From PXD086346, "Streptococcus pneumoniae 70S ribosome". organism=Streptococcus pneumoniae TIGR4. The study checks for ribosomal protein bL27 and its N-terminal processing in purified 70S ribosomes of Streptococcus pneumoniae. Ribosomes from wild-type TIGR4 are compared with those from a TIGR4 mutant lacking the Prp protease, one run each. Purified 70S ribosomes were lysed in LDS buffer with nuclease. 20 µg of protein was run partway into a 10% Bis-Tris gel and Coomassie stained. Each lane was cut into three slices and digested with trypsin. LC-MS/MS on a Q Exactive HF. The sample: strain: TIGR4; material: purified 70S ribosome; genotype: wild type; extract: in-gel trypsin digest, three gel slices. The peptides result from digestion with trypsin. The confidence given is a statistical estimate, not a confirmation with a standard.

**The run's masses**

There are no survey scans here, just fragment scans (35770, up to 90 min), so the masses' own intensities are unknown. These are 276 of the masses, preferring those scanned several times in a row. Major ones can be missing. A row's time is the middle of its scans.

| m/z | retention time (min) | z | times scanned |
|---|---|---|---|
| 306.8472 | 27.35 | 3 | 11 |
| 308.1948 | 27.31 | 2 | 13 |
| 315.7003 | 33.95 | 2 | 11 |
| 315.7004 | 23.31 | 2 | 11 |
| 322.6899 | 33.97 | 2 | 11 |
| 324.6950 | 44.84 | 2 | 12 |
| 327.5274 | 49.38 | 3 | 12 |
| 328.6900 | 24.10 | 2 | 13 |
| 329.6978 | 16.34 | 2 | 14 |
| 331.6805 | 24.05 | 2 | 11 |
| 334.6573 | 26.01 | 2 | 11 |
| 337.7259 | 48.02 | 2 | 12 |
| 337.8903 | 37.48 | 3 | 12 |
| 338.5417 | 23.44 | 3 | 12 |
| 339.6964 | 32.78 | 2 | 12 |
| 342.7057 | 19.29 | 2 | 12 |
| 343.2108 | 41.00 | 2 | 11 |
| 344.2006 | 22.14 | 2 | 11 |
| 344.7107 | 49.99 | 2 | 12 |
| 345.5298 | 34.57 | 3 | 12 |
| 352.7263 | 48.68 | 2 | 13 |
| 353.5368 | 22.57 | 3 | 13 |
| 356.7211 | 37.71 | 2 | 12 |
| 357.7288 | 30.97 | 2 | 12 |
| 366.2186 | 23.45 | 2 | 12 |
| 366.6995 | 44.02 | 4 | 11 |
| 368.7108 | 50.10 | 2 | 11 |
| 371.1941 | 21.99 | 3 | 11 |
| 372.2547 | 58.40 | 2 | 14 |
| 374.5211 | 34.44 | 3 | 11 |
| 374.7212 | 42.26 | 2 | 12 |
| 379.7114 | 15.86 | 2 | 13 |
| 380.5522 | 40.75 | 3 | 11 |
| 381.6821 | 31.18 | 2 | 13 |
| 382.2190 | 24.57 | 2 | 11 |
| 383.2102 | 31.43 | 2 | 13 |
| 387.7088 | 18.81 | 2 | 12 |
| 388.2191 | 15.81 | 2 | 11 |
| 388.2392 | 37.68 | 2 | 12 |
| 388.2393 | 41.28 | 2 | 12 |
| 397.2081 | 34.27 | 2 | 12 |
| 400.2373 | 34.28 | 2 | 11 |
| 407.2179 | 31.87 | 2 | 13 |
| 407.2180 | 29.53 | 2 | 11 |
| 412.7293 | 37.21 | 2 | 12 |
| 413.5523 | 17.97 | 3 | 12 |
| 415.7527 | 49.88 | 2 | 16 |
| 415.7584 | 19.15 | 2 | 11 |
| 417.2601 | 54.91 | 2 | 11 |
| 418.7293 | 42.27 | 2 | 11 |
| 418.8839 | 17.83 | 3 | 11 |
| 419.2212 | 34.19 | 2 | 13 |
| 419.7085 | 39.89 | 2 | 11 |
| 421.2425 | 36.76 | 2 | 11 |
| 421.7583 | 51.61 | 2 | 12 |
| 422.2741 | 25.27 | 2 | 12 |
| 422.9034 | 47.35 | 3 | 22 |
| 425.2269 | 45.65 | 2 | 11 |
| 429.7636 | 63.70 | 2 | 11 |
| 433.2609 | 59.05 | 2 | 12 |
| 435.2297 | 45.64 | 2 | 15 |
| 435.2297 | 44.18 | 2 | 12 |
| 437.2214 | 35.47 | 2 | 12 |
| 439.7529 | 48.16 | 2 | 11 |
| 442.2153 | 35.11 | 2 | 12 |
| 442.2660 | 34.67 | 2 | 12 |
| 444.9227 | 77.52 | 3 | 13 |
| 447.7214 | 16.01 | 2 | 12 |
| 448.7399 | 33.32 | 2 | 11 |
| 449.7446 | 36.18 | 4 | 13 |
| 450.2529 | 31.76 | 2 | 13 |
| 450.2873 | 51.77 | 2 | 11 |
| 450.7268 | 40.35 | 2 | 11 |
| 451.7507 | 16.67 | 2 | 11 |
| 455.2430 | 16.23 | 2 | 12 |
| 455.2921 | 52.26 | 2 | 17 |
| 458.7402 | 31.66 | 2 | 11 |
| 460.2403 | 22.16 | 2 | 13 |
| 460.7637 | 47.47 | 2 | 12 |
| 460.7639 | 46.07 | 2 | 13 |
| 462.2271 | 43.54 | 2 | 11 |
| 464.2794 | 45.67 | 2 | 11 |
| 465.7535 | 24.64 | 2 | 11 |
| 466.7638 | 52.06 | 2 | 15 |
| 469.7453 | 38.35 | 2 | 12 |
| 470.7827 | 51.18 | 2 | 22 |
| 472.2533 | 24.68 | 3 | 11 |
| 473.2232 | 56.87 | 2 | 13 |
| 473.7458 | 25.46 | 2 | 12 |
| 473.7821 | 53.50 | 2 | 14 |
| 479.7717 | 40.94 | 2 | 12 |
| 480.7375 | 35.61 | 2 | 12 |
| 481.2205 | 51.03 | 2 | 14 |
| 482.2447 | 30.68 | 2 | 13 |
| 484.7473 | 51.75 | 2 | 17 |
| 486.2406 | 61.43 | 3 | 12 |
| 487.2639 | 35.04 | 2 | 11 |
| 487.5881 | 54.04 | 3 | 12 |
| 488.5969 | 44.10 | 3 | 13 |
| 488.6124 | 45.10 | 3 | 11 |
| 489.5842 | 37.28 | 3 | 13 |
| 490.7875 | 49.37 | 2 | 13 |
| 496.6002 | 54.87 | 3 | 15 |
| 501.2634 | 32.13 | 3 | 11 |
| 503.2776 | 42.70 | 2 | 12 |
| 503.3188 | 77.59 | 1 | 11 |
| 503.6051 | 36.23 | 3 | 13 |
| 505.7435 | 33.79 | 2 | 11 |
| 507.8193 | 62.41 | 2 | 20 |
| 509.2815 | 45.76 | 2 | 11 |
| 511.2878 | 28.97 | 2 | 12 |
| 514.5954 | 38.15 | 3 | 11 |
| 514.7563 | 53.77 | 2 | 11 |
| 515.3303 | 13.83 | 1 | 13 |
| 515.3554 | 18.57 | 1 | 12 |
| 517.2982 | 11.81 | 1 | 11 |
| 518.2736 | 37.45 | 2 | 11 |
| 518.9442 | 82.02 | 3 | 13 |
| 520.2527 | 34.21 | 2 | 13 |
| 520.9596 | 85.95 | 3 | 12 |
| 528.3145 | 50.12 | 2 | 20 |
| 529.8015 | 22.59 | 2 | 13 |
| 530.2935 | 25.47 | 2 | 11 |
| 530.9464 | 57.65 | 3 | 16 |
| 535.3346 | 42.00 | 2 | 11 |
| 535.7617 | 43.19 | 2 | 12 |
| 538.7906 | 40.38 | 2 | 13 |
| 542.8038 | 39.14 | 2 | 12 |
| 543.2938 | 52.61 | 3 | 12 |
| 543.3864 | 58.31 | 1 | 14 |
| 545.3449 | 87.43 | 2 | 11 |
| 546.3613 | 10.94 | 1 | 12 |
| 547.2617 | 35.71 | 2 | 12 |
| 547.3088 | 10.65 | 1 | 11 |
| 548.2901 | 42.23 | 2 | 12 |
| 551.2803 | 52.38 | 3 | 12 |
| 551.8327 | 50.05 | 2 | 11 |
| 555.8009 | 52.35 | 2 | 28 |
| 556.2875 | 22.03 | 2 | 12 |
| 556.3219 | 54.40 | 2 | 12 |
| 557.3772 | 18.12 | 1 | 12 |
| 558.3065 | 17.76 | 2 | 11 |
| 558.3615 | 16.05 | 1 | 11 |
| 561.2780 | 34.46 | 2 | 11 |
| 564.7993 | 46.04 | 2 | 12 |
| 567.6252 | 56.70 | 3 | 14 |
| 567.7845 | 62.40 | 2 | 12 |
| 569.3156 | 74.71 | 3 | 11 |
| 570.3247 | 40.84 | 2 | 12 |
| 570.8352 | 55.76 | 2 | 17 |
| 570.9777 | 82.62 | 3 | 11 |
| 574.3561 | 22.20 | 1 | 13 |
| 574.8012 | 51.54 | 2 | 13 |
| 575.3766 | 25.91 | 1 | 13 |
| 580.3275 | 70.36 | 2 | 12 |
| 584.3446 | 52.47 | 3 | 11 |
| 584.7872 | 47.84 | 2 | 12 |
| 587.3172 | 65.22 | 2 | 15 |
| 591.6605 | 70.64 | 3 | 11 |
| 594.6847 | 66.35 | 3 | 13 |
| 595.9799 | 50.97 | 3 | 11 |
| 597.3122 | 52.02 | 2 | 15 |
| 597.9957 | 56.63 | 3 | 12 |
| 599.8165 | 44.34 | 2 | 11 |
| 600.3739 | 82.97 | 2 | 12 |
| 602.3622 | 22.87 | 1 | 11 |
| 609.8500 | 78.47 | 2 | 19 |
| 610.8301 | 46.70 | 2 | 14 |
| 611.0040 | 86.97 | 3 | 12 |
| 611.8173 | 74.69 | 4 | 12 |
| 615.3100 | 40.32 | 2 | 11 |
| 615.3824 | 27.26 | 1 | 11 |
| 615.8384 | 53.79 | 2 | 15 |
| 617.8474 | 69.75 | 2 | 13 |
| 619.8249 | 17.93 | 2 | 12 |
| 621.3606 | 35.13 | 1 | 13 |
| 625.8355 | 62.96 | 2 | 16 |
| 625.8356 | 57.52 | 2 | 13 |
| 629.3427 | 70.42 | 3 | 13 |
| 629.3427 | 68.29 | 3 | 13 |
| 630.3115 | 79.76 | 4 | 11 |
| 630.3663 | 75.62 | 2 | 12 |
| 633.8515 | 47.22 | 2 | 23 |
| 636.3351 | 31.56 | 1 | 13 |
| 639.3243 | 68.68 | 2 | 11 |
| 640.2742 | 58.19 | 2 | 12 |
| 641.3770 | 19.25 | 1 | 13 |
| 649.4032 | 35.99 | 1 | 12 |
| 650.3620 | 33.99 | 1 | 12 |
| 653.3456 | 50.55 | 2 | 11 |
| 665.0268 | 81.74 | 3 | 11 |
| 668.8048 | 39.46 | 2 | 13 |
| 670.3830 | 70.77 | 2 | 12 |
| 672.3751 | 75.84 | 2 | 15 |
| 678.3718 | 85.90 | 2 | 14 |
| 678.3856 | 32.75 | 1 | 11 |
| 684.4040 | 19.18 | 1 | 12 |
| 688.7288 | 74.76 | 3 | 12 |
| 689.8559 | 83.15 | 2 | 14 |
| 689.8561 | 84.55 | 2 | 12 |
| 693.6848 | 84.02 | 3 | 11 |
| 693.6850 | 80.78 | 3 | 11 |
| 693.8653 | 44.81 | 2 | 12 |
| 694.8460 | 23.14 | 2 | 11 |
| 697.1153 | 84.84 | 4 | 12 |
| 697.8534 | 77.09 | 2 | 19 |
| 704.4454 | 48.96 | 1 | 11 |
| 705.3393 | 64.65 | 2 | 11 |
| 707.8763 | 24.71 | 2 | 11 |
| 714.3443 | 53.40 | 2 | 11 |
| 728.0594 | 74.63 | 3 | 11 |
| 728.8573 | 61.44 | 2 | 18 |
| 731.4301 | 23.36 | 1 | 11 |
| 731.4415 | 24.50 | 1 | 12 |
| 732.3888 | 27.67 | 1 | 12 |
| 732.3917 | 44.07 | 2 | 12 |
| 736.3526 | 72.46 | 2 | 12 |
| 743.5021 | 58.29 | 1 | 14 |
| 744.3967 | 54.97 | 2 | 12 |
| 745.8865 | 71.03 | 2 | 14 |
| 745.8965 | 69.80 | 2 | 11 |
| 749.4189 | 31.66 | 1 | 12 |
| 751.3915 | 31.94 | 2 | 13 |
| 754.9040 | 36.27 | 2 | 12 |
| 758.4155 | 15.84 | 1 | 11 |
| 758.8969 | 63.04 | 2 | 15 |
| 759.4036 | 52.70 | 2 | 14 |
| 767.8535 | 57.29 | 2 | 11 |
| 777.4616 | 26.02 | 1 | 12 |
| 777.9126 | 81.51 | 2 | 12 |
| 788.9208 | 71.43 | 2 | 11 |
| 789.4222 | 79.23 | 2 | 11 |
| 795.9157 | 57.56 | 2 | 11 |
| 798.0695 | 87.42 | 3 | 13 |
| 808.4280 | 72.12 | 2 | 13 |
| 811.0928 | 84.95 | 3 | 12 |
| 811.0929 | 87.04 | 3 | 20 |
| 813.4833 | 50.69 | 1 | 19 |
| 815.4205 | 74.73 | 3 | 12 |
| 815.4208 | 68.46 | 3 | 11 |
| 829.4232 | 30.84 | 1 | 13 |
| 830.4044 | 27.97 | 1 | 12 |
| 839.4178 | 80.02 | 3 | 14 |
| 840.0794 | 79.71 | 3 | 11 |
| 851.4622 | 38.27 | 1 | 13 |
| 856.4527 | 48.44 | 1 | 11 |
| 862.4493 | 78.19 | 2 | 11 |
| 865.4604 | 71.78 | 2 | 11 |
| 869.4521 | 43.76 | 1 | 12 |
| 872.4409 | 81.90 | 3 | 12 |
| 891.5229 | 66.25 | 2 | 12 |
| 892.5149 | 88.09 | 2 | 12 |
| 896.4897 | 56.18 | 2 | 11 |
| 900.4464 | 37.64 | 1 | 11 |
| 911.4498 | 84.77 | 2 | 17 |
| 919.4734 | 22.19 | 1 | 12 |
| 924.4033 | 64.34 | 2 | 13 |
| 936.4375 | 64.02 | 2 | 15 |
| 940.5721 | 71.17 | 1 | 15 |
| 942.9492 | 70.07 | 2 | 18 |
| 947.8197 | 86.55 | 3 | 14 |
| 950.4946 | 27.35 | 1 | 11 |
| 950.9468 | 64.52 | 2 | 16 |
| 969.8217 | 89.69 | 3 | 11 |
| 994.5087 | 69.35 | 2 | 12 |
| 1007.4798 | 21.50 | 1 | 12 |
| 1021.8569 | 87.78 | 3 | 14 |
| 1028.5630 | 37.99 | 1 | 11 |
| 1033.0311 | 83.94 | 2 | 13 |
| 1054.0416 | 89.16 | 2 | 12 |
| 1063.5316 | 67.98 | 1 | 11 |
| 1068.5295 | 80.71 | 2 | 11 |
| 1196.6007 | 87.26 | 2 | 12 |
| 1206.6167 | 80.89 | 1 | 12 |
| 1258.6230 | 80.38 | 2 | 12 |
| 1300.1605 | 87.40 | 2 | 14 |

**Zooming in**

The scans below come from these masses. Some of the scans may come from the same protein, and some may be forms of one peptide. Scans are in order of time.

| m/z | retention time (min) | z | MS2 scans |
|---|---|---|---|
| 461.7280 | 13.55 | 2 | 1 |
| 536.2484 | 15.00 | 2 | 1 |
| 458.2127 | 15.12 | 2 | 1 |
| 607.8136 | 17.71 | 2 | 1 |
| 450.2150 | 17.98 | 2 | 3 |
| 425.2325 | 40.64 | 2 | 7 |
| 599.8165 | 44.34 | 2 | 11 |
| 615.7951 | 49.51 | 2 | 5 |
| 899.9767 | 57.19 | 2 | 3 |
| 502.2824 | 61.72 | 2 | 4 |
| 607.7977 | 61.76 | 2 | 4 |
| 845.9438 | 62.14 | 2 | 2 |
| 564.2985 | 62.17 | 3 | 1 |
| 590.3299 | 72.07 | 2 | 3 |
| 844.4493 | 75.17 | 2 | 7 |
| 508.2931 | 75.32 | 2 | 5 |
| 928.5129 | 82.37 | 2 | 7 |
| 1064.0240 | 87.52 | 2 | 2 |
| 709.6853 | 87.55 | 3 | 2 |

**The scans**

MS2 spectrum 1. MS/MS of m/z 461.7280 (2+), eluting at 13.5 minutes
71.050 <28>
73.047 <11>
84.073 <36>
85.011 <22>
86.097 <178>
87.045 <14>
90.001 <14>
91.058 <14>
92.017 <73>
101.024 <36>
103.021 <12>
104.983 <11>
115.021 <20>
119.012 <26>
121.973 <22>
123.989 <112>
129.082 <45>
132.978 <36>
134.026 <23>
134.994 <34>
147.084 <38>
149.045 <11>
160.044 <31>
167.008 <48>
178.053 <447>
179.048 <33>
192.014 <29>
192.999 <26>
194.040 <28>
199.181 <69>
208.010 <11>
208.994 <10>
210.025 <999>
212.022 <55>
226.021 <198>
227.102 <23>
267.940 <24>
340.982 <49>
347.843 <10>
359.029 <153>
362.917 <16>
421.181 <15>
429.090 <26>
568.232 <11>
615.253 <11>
Proposed peptide: ILQM[Oxidation]C[Carbamidomethyl]NK
Conf.: 0.90
From: Capsular polysaccharide biosynthesis protein (SP_0103, A0A0H2UMZ0)
What each peak is: immonium L/I at 86.097; a2 at 199.181; y3 at 421.181; y4 at 568.232

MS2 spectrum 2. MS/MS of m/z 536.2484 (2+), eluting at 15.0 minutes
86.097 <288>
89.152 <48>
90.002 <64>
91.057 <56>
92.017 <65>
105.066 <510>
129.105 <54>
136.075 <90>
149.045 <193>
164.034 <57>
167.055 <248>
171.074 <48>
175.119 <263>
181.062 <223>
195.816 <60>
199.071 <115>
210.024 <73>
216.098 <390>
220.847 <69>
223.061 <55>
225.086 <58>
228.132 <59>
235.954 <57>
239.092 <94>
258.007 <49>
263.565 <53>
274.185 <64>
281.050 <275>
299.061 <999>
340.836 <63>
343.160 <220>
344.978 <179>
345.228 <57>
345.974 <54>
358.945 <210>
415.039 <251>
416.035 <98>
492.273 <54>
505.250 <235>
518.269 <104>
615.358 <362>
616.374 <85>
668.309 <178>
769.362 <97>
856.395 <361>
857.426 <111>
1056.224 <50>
Proposed peptide: SQSTYC[Carbamidomethyl]AVR
Conf.: 0.99
From: Capsular polysaccharide biosynthesis protein (SP_0103, A0A0H2UMZ0)
What each peak is: immonium Y at 136.075; y1 at 175.119; b2-17 at 199.071; b2 at 216.098; y2 at 274.185; y3 at 345.228; y4 at 505.250; y5 at 668.309; y6 at 769.362; y7 at 856.395

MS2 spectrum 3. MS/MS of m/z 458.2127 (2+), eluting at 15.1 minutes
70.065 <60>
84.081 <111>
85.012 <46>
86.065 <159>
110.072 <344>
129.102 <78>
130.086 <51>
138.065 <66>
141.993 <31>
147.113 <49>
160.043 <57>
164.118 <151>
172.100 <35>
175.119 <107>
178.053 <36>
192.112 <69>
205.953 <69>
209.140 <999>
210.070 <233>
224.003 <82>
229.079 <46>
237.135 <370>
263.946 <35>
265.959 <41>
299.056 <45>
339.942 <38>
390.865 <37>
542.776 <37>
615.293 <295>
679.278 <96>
Proposed peptide: HVPMM[Oxidation]ER
Conf.: 0.50
Runners-up: HVPM[Oxidation]MER, probability 0.30; another sequence or form, probability 0.20
Same sequence; the site is what is uncertain.
From: Capsular polysaccharide biosynthesis protein (SP_0103, A0A0H2UMZ0), if the peptide is right
What each peak is (top candidate): immonium P at 70.065; immonium H at 110.072; y1 at 175.119; a2 at 209.140; b2 at 237.135; y5-64 at 615.293; y5 at 679.278

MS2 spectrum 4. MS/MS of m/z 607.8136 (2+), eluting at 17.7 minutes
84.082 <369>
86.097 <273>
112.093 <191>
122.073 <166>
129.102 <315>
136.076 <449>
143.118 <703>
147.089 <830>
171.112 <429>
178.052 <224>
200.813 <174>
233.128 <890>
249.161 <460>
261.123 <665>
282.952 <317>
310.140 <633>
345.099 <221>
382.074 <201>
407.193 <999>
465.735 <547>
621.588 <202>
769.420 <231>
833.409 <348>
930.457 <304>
Proposed peptide: AVNPPNVM[Oxidation]GATK
Conf.: 0.90
From: Capsular polysaccharide biosynthesis protein (SP_0103, A0A0H2UMZ0)
What each peak is: immonium K-17 at 84.082; y1-18 at 129.102; a2 at 143.118; b2 at 171.112; y9^2 at 465.735; y8-64 at 769.420; y8 at 833.409; y9 at 930.457

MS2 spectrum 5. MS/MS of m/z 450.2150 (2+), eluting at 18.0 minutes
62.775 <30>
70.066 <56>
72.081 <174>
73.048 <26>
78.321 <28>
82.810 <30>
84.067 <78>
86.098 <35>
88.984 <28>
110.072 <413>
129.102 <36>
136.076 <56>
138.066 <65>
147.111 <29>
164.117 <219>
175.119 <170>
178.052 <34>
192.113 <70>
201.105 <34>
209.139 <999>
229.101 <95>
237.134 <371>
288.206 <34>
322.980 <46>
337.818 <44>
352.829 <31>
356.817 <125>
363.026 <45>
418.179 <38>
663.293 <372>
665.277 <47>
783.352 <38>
Proposed peptide: HVPMMER
Conf.: 0.55
Runners-up: another sequence or form, probability 0.45
From: Capsular polysaccharide biosynthesis protein (SP_0103, A0A0H2UMZ0), if the peptide is right
What each peak is: immonium P at 70.066; immonium V at 72.081; immonium H at 110.072; y1 at 175.119; PM-28 internal at 201.105; a2 at 209.139; PM internal at 229.101; b2 at 237.134; y3-17 at 418.179; y5 at 663.293

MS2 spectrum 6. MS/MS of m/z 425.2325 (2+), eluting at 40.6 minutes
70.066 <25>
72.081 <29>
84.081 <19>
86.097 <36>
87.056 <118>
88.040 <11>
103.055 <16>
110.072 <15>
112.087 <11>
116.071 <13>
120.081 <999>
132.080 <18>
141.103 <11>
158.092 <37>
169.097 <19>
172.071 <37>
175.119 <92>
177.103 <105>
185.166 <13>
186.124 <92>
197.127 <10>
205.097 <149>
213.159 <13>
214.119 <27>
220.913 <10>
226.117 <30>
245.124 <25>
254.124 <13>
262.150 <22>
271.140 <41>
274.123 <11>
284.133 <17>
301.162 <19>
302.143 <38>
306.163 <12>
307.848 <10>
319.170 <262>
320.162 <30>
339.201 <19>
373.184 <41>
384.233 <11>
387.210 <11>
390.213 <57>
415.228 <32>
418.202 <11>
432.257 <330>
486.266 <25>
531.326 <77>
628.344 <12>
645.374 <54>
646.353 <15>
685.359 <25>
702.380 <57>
Proposed peptide: FGNVLGSR
Conf.: 0.99
From: Capsular polysaccharide biosynthesis protein (SP_0103, A0A0H2UMZ0)
What each peak is: immonium V at 72.081; immonium L/I at 86.097; immonium N at 87.056; immonium R-17 at 112.087; immonium F at 120.081; y1-17 at 158.092; GN internal at 172.071; y1 at 175.119; a2 at 177.103; VL-28 internal at 185.166; NV-28 internal at 186.124; b2 at 205.097; VL internal at 213.159; NV internal at 214.119; y2-17 at 245.124; y2 at 262.150; GNV internal at 271.140; y3-18 at 301.162; y3-17 at 302.143; y3 at 319.170; a4 at 390.213; y4-17 at 415.228; b4 at 418.202; y4 at 432.257; y5 at 531.326; y6-17 at 628.344; y6 at 645.374; y7-17 at 685.359; y7 at 702.380

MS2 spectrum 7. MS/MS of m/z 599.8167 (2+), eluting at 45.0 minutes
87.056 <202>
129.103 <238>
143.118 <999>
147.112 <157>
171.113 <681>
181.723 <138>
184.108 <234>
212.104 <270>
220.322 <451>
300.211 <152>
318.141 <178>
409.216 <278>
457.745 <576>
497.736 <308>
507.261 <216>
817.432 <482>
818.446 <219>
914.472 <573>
Relative to scan 4, the neutral mass is about 15.99 Da lighter. The peaks in common include that scan's b2. Shifted by that mass, divided by the ion's charge: scan 4's y8 to 817.432, y9 to 914.472, y9^2 to 457.745.
Proposed peptide: AVNPPNVMGATK
Conf.: 0.90
From: Capsular polysaccharide biosynthesis protein (SP_0103, A0A0H2UMZ0)
What each peak is: immonium N at 87.056; y1-18 at 129.103; a2 at 143.118; y1 at 147.112; b2 at 171.113; NP-28 internal at 184.108; NP internal at 212.104; y8^2 at 409.216; y9^2 at 457.745; y5 at 507.261; y8 at 817.432; y9 at 914.472

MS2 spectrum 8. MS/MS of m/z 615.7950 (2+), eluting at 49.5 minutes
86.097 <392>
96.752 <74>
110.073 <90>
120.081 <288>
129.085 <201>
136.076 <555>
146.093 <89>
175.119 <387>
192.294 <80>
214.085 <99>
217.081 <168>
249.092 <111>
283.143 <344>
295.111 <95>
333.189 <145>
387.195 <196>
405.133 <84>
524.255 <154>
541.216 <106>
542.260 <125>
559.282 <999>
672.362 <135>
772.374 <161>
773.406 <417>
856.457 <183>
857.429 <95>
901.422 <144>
Proposed peptide: YFM[Oxidation]TIPEASR
Conf.: 0.99
From: Capsular polysaccharide biosynthesis protein (SP_0103, A0A0H2UMZ0)
What each peak is: immonium L/I at 86.097; immonium F at 120.081; immonium Y at 136.076; y1 at 175.119; M[Oxidation]T internal at 249.092; a2 at 283.143; FM[Oxidation] internal at 295.111; y3 at 333.189; b4-18 at 541.216; y5-17 at 542.260; y5 at 559.282; y6 at 672.362; y7 at 773.406

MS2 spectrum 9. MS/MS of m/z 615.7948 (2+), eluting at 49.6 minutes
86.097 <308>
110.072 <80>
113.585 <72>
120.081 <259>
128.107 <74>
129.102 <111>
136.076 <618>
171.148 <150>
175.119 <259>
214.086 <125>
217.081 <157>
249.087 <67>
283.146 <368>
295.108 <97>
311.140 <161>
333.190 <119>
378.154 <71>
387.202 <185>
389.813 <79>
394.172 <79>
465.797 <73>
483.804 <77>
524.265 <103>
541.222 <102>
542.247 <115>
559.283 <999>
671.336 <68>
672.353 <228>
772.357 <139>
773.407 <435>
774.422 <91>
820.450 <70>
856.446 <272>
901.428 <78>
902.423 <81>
Same precursor as scan 8 and at about the same time. Shared peaks include scan 8's y1, y3, y5 and y7.
Proposed peptide: YFM[Oxidation]TIPEASR
Conf.: 0.99
From: Capsular polysaccharide biosynthesis protein (SP_0103, A0A0H2UMZ0)
What each peak is: immonium L/I at 86.097; immonium F at 120.081; immonium Y at 136.076; y1 at 175.119; a2 at 283.146; b2 at 311.140; y3 at 333.190; b4-18 at 541.222; y5-17 at 542.247; y5 at 559.283; y7 at 773.407

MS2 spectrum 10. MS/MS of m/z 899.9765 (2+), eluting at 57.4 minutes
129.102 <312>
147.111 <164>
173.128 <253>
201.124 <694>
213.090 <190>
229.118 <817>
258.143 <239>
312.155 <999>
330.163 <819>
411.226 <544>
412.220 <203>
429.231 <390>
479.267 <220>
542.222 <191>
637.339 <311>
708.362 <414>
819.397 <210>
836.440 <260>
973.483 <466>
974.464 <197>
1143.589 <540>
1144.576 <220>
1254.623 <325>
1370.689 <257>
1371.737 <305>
Proposed peptide: VETVVQGLHQAGTGFQK
Conf.: 0.99
From: Capsular polysaccharide biosynthesis protein (SP_0103, A0A0H2UMZ0)
What each peak is: y1-18 at 129.102; y1 at 147.111; a2 at 201.124; b2 at 229.118; y2-17 at 258.143; b3-18 at 312.155; b3 at 330.163; b4-18 at 411.226; b4 at 429.231; y4 at 479.267; y6 at 637.339; y7 at 708.362; y8-17 at 819.397; y8 at 836.440; y9 at 973.483; y11 at 1143.589; y12-17 at 1254.623

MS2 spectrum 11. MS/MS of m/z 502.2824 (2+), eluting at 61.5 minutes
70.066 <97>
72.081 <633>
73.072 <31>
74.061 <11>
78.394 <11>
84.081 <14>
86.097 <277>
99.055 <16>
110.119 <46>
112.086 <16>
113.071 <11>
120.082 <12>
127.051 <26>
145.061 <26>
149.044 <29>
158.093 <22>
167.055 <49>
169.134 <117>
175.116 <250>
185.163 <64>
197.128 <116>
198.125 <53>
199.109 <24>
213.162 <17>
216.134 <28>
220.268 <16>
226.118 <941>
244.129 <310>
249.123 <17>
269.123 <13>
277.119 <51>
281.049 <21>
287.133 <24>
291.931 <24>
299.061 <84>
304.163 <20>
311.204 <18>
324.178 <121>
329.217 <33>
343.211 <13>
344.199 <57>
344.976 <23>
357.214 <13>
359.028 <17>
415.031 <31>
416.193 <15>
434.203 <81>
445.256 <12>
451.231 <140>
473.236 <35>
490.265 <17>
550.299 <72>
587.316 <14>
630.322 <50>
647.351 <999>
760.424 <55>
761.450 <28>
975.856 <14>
Proposed peptide: GSVIPVFER
Conf.: 0.99
From: Capsular polysaccharide biosynthesis protein (SP_0103, A0A0H2UMZ0)
What each peak is: immonium P at 70.066; immonium V at 72.081; immonium L/I at 86.097; immonium R-17 at 112.086; immonium F at 120.082; b2-18 at 127.051; b2 at 145.061; y1-17 at 158.093; PV-28 internal at 169.134; y1 at 175.116; VI-28 internal at 185.163; PV internal at 197.128; VI internal at 213.162; a3 at 216.134; b3-18 at 226.118; b3 at 244.129; FE-28 internal at 249.123; FE internal at 277.119; y2-17 at 287.133; y2 at 304.163; y5^2 at 324.178; a4 at 329.217; PVF internal at 344.199; b4 at 357.214; y3-17 at 434.203; y3 at 451.231; PVFE internal at 473.236; y4 at 550.299; y5-17 at 630.322; y5 at 647.351; y6 at 760.424

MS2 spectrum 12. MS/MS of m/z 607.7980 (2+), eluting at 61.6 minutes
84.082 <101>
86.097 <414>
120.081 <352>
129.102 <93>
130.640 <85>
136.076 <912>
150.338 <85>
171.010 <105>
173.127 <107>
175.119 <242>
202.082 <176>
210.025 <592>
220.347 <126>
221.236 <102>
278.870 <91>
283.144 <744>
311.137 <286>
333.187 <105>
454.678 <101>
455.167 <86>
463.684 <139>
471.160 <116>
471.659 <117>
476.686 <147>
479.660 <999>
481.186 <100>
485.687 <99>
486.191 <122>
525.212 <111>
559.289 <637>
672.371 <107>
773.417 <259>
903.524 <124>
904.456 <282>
Against scan 9, the neutral mass is about 15.99 Da lighter. The peaks in common include scan 9's b2, y1, y3, y5 and y7.
Proposed peptide: YFMTIPEASR
Conf.: 0.99
From: Capsular polysaccharide biosynthesis protein (SP_0103, A0A0H2UMZ0)
What each peak is: immonium L/I at 86.097; immonium F at 120.081; immonium Y at 136.076; y1 at 175.119; a2 at 283.144; b2 at 311.137; y3 at 333.187; b4-18 at 525.212; y5 at 559.289; y6 at 672.371; y7 at 773.417; y8 at 904.456

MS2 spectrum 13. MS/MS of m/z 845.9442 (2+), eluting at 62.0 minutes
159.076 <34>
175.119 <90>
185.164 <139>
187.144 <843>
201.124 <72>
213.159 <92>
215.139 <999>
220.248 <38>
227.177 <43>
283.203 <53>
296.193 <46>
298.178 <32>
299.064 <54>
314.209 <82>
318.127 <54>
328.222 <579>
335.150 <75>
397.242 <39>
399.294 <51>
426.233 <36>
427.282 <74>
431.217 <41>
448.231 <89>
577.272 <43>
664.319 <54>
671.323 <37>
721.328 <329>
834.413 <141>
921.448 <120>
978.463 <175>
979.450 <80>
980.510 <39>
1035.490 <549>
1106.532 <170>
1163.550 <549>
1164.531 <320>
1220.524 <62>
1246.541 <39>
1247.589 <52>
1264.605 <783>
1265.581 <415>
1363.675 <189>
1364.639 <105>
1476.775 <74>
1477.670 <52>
Proposed peptide: TILVTGAGGSIGSEIC[Carbamidomethyl]R
Conf.: 0.99
From: Capsular polysaccharide biosynthesis protein (SP_0103, A0A0H2UMZ0)
What each peak is: TG internal at 159.076; y1 at 175.119; LV-28 internal at 185.164; a2 at 187.144; VT internal at 201.124; LV internal at 213.159; b2 at 215.139; IL internal at 227.177; LVT internal at 314.209; y2-17 at 318.127; b3 at 328.222; y2 at 335.150; y3 at 448.231; y4 at 577.272; y5 at 664.319; y6 at 721.328; y7 at 834.413; y8 at 921.448; y9 at 978.463; y10 at 1035.490; y11 at 1106.532; y12 at 1163.550; y13-17 at 1247.589; y13 at 1264.605; y14 at 1363.675; y15 at 1476.775

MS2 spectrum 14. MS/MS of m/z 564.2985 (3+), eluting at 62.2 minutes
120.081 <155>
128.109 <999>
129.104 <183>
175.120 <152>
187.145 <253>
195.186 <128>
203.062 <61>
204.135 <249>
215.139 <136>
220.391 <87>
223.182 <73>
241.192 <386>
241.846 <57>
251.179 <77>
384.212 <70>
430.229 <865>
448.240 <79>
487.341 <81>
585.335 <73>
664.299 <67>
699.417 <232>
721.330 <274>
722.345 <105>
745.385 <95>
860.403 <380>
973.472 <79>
Same neutral mass as scan 13, in a different charge state and at about the same time. The peaks in common include that scan's b2, y1, y3 and y6.
Proposed peptide: TILVTGAGGSIGSEIC[Carbamidomethyl]R
Conf.: 0.90
From: Capsular polysaccharide biosynthesis protein (SP_0103, A0A0H2UMZ0)
What each peak is: y1 at 175.120; a2 at 187.145; b2 at 215.139; y3 at 448.240; y5 at 664.299; y6 at 721.330

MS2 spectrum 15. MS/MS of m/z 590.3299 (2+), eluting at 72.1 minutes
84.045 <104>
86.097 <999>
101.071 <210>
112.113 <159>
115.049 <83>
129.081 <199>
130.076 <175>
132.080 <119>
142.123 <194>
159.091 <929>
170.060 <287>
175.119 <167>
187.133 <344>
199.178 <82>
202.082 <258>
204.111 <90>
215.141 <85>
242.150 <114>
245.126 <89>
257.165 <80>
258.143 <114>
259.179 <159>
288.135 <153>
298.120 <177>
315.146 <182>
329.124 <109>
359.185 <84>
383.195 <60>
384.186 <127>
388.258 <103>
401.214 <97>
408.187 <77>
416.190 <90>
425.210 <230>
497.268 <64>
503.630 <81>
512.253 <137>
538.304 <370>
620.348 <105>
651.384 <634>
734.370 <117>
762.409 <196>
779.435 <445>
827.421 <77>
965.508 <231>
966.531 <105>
Proposed peptide: ITWQLIYSR
Conf.: 0.99
From: Capsular polysaccharide biosynthesis protein (SP_0103, A0A0H2UMZ0)
What each peak is: immonium Q-17 at 84.045; immonium L/I at 86.097; immonium Q at 101.071; immonium W at 159.091; y1 at 175.119; b2 at 215.141; QL internal at 242.150; y2-17 at 245.126; TW internal at 288.135; WQ internal at 315.146; b3 at 401.214; y3-17 at 408.187; TWQ internal at 416.190; y3 at 425.210; b4-17 at 512.253; y4 at 538.304; y5 at 651.384; y6-17 at 762.409; y6 at 779.435; y7 at 965.508

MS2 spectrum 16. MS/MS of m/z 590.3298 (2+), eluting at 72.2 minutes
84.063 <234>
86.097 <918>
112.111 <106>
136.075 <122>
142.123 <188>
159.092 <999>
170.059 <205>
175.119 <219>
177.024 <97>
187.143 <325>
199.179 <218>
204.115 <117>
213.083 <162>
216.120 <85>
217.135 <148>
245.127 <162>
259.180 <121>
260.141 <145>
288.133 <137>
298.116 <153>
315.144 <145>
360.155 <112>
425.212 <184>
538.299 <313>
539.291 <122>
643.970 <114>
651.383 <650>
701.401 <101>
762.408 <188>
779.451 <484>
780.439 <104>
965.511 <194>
The same precursor as scan 15 and at about the same time. The peaks in common include scan 15's y1, y3, y4, y5, y6 and y7.
Proposed peptide: ITWQLIYSR
Conf.: 0.99
From: Capsular polysaccharide biosynthesis protein (SP_0103, A0A0H2UMZ0)
What each peak is: immonium L/I at 86.097; immonium Y at 136.075; immonium W at 159.092; y1 at 175.119; a2 at 187.143; y2-17 at 245.127; TW-28 internal at 260.141; TW internal at 288.133; WQ internal at 315.144; y3 at 425.212; y4 at 538.299; y5 at 651.383; y6-17 at 762.408; y6 at 779.451; y7 at 965.511

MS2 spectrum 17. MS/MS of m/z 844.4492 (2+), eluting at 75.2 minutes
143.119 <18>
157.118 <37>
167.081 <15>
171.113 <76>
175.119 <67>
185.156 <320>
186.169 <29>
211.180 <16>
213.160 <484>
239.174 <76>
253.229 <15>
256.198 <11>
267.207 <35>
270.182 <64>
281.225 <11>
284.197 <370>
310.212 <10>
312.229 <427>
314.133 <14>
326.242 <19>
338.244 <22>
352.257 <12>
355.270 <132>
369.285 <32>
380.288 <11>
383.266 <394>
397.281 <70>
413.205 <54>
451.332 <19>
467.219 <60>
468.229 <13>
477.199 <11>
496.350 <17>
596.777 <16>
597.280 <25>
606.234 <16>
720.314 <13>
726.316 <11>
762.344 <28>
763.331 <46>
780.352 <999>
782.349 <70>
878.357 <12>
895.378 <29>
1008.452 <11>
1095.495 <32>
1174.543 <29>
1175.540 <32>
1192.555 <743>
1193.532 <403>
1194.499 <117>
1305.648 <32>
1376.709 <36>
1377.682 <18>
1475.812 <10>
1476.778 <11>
Proposed peptide: VIVAIPSLDPSEYER
Conf.: 0.99
From: Capsular polysaccharide biosynthesis protein (SP_0103, A0A0H2UMZ0)
What each peak is: VA-28 internal at 143.119; VA internal at 171.113; y1 at 175.119; b2 at 213.160; IVA internal at 284.197; b3 at 312.229; PSE internal at 314.133; a4 at 355.270; b4 at 383.266; IVAI internal at 397.281; PSLD internal at 413.205; PSEY internal at 477.199; b5 at 496.350; y10^2 at 596.777; y6-18 at 762.344; y6-17 at 763.331; y6 at 780.352; y7-17 at 878.357; y7 at 895.378; y9 at 1095.495; y10-18 at 1174.543; y10-18 M+1 at 1175.540; y10 at 1192.555

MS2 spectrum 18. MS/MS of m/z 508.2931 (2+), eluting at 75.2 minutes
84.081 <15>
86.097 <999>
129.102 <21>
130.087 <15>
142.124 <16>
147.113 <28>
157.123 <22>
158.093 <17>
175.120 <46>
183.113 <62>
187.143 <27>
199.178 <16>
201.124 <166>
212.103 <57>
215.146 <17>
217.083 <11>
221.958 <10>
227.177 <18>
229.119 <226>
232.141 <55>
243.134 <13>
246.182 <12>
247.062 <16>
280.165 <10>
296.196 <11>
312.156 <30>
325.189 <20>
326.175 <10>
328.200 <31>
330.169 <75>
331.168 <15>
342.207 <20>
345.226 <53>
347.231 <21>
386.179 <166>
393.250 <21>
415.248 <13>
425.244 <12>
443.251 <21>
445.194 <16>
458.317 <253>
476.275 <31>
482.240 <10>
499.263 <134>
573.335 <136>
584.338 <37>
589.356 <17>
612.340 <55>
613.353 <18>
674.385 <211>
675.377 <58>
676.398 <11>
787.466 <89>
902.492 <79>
Proposed peptide: IDITDLLGR
Conf.: 0.99
From: Capsular polysaccharide biosynthesis protein (SP_0103, A0A0H2UMZ0)
What each peak is: immonium L/I at 86.097; y1-17 at 158.093; y1 at 175.120; a2 at 201.124; TD internal at 217.083; LL internal at 227.177; b2 at 229.119; y2 at 232.141; DIT-18 internal at 312.156; y3-17 at 328.200; DIT internal at 330.169; b3 at 342.207; y3 at 345.226; b4-18 at 425.244; b4 at 443.251; DITD internal at 445.194; y5 at 573.335; y6 at 674.385; y7 at 787.466; y8 at 902.492
Another precursor seems to contribute: RNDLLPNLIETVK (3+), giving y1 at 147.113; y2 at 246.182; y3 at 347.231; b3 at 386.179; y4 at 476.275; b4 at 499.263; y5 at 589.356

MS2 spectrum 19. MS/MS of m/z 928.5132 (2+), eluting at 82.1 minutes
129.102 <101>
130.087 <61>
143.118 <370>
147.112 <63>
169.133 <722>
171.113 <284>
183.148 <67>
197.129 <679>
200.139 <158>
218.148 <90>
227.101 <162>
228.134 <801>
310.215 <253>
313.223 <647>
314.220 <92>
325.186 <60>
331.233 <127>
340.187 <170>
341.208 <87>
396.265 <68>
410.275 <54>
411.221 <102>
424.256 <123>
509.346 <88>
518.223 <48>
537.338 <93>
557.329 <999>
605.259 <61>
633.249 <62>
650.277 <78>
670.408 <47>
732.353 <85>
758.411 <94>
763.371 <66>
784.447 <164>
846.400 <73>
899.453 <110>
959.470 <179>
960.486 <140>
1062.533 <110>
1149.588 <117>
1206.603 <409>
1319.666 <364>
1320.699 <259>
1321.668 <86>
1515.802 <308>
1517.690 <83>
Proposed peptide: LGGIPVLGSYDNLPELAK
Conf.: 0.99
From: Capsular polysaccharide biosynthesis protein (SP_0103, A0A0H2UMZ0)
What each peak is: y1-18 at 129.102; y1-17 at 130.087; a2 at 143.118; y1 at 147.112; PV-28 internal at 169.133; b2 at 171.113; PV internal at 197.129; a3 at 200.139; y2 at 218.148; PE internal at 227.101; b3 at 228.134; IPV internal at 310.215; y3-18 at 313.223; NLP internal at 325.186; y3 at 331.233; LPE internal at 340.187; PELA internal at 411.221; a6 at 509.346; b6 at 537.338; y5 at 557.329; y6 at 670.408; y14^2 at 758.411; y7 at 784.447; y9 at 1062.533; y10 at 1149.588; y11 at 1206.603; y12 at 1319.666; y14 at 1515.802

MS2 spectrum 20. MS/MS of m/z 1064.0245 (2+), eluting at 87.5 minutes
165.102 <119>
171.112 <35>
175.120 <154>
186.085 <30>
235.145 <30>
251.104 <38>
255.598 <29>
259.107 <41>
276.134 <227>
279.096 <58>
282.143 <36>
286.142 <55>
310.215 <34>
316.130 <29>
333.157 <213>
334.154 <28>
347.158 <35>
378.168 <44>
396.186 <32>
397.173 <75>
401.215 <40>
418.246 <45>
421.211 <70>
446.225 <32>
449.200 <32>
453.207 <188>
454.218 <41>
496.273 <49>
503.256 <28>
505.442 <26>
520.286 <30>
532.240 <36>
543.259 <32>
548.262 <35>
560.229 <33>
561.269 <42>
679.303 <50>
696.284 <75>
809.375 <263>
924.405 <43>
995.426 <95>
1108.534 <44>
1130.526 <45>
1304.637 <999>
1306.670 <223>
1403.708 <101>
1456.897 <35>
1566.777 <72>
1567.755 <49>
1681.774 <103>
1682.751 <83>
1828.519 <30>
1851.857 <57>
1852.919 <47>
Proposed peptide: FQGIDYVPVIADIQDYDR
Conf.: 0.99
From: Capsular polysaccharide biosynthesis protein (SP_0103, A0A0H2UMZ0)
What each peak is: GI internal at 171.112; y1 at 175.120; QG internal at 186.085; DY-28 internal at 251.104; b2-17 at 259.107; b2 at 276.134; DY internal at 279.096; b3-17 at 316.130; b3 at 333.157; DYV internal at 378.168; GIDY internal at 449.200; y3 at 453.207; PVIAD internal at 496.273; b5-18 at 543.259; b5 at 561.269; y5 at 696.284; y6 at 809.375; y7 at 924.405; y8 at 995.426; y9 at 1108.534; y11 at 1304.637; y12 at 1403.708; y13 at 1566.777; y14 at 1681.774

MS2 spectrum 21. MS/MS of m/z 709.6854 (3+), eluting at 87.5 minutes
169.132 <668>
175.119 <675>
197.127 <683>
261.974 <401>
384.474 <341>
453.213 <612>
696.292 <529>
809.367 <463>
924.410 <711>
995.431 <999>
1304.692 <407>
Same neutral mass as scan 20, at another charge and at about the same time. Recurring here: that scan's y1, y3, y5, y6, y7 and y8.
Proposed peptide: FQGIDYVPVIADIQDYDR
Conf.: 0.90
From: Capsular polysaccharide biosynthesis protein (SP_0103, A0A0H2UMZ0)
What each peak is: VP-28 internal at 169.132; y1 at 175.119; VP internal at 197.127; y3 at 453.213; y5 at 696.292; y6 at 809.367; y7 at 924.410; y8 at 995.431

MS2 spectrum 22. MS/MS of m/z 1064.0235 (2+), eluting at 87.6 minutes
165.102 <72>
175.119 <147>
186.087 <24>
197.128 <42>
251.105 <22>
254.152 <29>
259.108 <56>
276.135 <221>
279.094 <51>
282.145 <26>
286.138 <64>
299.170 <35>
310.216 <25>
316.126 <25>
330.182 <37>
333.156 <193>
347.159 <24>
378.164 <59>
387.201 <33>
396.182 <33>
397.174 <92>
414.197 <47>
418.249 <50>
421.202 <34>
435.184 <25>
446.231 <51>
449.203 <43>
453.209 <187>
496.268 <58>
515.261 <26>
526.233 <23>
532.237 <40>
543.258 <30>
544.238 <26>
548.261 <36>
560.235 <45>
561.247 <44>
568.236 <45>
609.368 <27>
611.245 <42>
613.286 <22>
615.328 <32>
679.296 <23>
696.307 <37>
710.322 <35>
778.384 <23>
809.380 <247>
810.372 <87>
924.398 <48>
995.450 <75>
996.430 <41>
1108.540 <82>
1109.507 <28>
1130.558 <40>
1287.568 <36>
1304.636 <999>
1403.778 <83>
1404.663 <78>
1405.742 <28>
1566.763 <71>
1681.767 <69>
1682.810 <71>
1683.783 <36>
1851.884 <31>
The same neutral mass as scan 21, at another charge and at about the same time. The peaks in common include that scan's y1, y3, y5, y6, y7 and y8.
Proposed peptide: FQGIDYVPVIADIQDYDR
Conf.: 0.99
From: Capsular polysaccharide biosynthesis protein (SP_0103, A0A0H2UMZ0)
What each peak is: y1 at 175.119; QG internal at 186.087; VP internal at 197.128; b2-17 at 259.108; b2 at 276.135; GID internal at 286.138; QGI internal at 299.170; b3-17 at 316.126; b3 at 333.156; DYV internal at 378.164; QGID internal at 414.197; b4 at 446.231; GIDY internal at 449.203; y3 at 453.209; b5-18 at 543.258; b5-17 at 544.238; y4 at 568.236; y5 at 696.307; y6 at 809.380; y7 at 924.398; y8 at 995.450; y9 at 1108.540; y11 at 1304.636; y13 at 1566.763; y16 at 1851.884

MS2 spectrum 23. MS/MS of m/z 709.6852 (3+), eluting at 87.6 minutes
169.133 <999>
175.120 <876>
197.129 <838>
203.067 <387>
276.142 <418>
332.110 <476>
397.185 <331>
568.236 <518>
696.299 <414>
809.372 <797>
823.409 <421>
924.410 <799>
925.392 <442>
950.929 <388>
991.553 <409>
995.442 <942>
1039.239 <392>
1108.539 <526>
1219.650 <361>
The same precursor as scan 21 and at about the same time. Shared peaks include that scan's y1, y5, y6, y7 and y8.
Proposed peptide: FQGIDYVPVIADIQDYDR
Conf.: 0.90
From: Capsular polysaccharide biosynthesis protein (SP_0103, A0A0H2UMZ0)
What each peak is: VP-28 internal at 169.133; y1 at 175.120; VP internal at 197.129; y4 at 568.236; y5 at 696.299; y6 at 809.372; b7 at 823.409; y7 at 924.410; y8 at 995.442; y9 at 1108.539

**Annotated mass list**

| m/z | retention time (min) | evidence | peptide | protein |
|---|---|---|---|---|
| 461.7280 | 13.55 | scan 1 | ILQM[Oxidation]C[Carbamidomethyl]NK | Capsular polysaccharide biosynthesis protein (A0A0H2UMZ0) |
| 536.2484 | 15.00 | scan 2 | SQSTYC[Carbamidomethyl]AVR | Capsular polysaccharide biosynthesis protein (A0A0H2UMZ0) |
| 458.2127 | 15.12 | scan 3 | HVPMM[Oxidation]ER (uncertain) | Capsular polysaccharide biosynthesis protein (A0A0H2UMZ0), if the peptide is right |
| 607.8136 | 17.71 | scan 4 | AVNPPNVM[Oxidation]GATK | Capsular polysaccharide biosynthesis protein (A0A0H2UMZ0) |
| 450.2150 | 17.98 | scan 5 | HVPMMER (uncertain) | Capsular polysaccharide biosynthesis protein (A0A0H2UMZ0), if the peptide is right |
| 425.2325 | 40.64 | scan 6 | FGNVLGSR | Capsular polysaccharide biosynthesis protein (A0A0H2UMZ0) |
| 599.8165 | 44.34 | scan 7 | AVNPPNVMGATK | Capsular polysaccharide biosynthesis protein (A0A0H2UMZ0) |
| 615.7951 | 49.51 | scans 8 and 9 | YFM[Oxidation]TIPEASR | Capsular polysaccharide biosynthesis protein (A0A0H2UMZ0) |
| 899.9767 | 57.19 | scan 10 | VETVVQGLHQAGTGFQK | Capsular polysaccharide biosynthesis protein (A0A0H2UMZ0) |
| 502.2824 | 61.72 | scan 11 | GSVIPVFER | Capsular polysaccharide biosynthesis protein (A0A0H2UMZ0) |
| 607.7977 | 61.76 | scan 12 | YFMTIPEASR | Capsular polysaccharide biosynthesis protein (A0A0H2UMZ0) |
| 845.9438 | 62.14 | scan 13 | TILVTGAGGSIGSEIC[Carbamidomethyl]R | Capsular polysaccharide biosynthesis protein (A0A0H2UMZ0) |
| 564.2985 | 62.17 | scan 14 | TILVTGAGGSIGSEIC[Carbamidomethyl]R | Capsular polysaccharide biosynthesis protein (A0A0H2UMZ0) |
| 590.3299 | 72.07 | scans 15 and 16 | ITWQLIYSR | Capsular polysaccharide biosynthesis protein (A0A0H2UMZ0) |
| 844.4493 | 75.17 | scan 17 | VIVAIPSLDPSEYER | Capsular polysaccharide biosynthesis protein (A0A0H2UMZ0) |
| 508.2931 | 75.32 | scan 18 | IDITDLLGR | Capsular polysaccharide biosynthesis protein (A0A0H2UMZ0) |
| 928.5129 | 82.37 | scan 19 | LGGIPVLGSYDNLPELAK | Capsular polysaccharide biosynthesis protein (A0A0H2UMZ0) |
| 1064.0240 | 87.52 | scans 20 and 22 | FQGIDYVPVIADIQDYDR | Capsular polysaccharide biosynthesis protein (A0A0H2UMZ0) |
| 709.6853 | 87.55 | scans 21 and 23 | FQGIDYVPVIADIQDYDR | Capsular polysaccharide biosynthesis protein (A0A0H2UMZ0) |

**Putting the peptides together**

- Scans 1, 2, 4, 6, 7, 8, 9, 10, 11, 12, 13, 14, 15, 16, 17, 18, 19, 20, 21, 22 and 23: 13 peptides of Capsular polysaccharide biosynthesis protein (SP_0103, A0A0H2UMZ0). These scans cover residues 134-142, 195-212, 219-240, 251-276, 294-310, 341-358, 421-432, 446-471 and 489-498 of its 616 residues. Scans 3 and 5 may belong here too.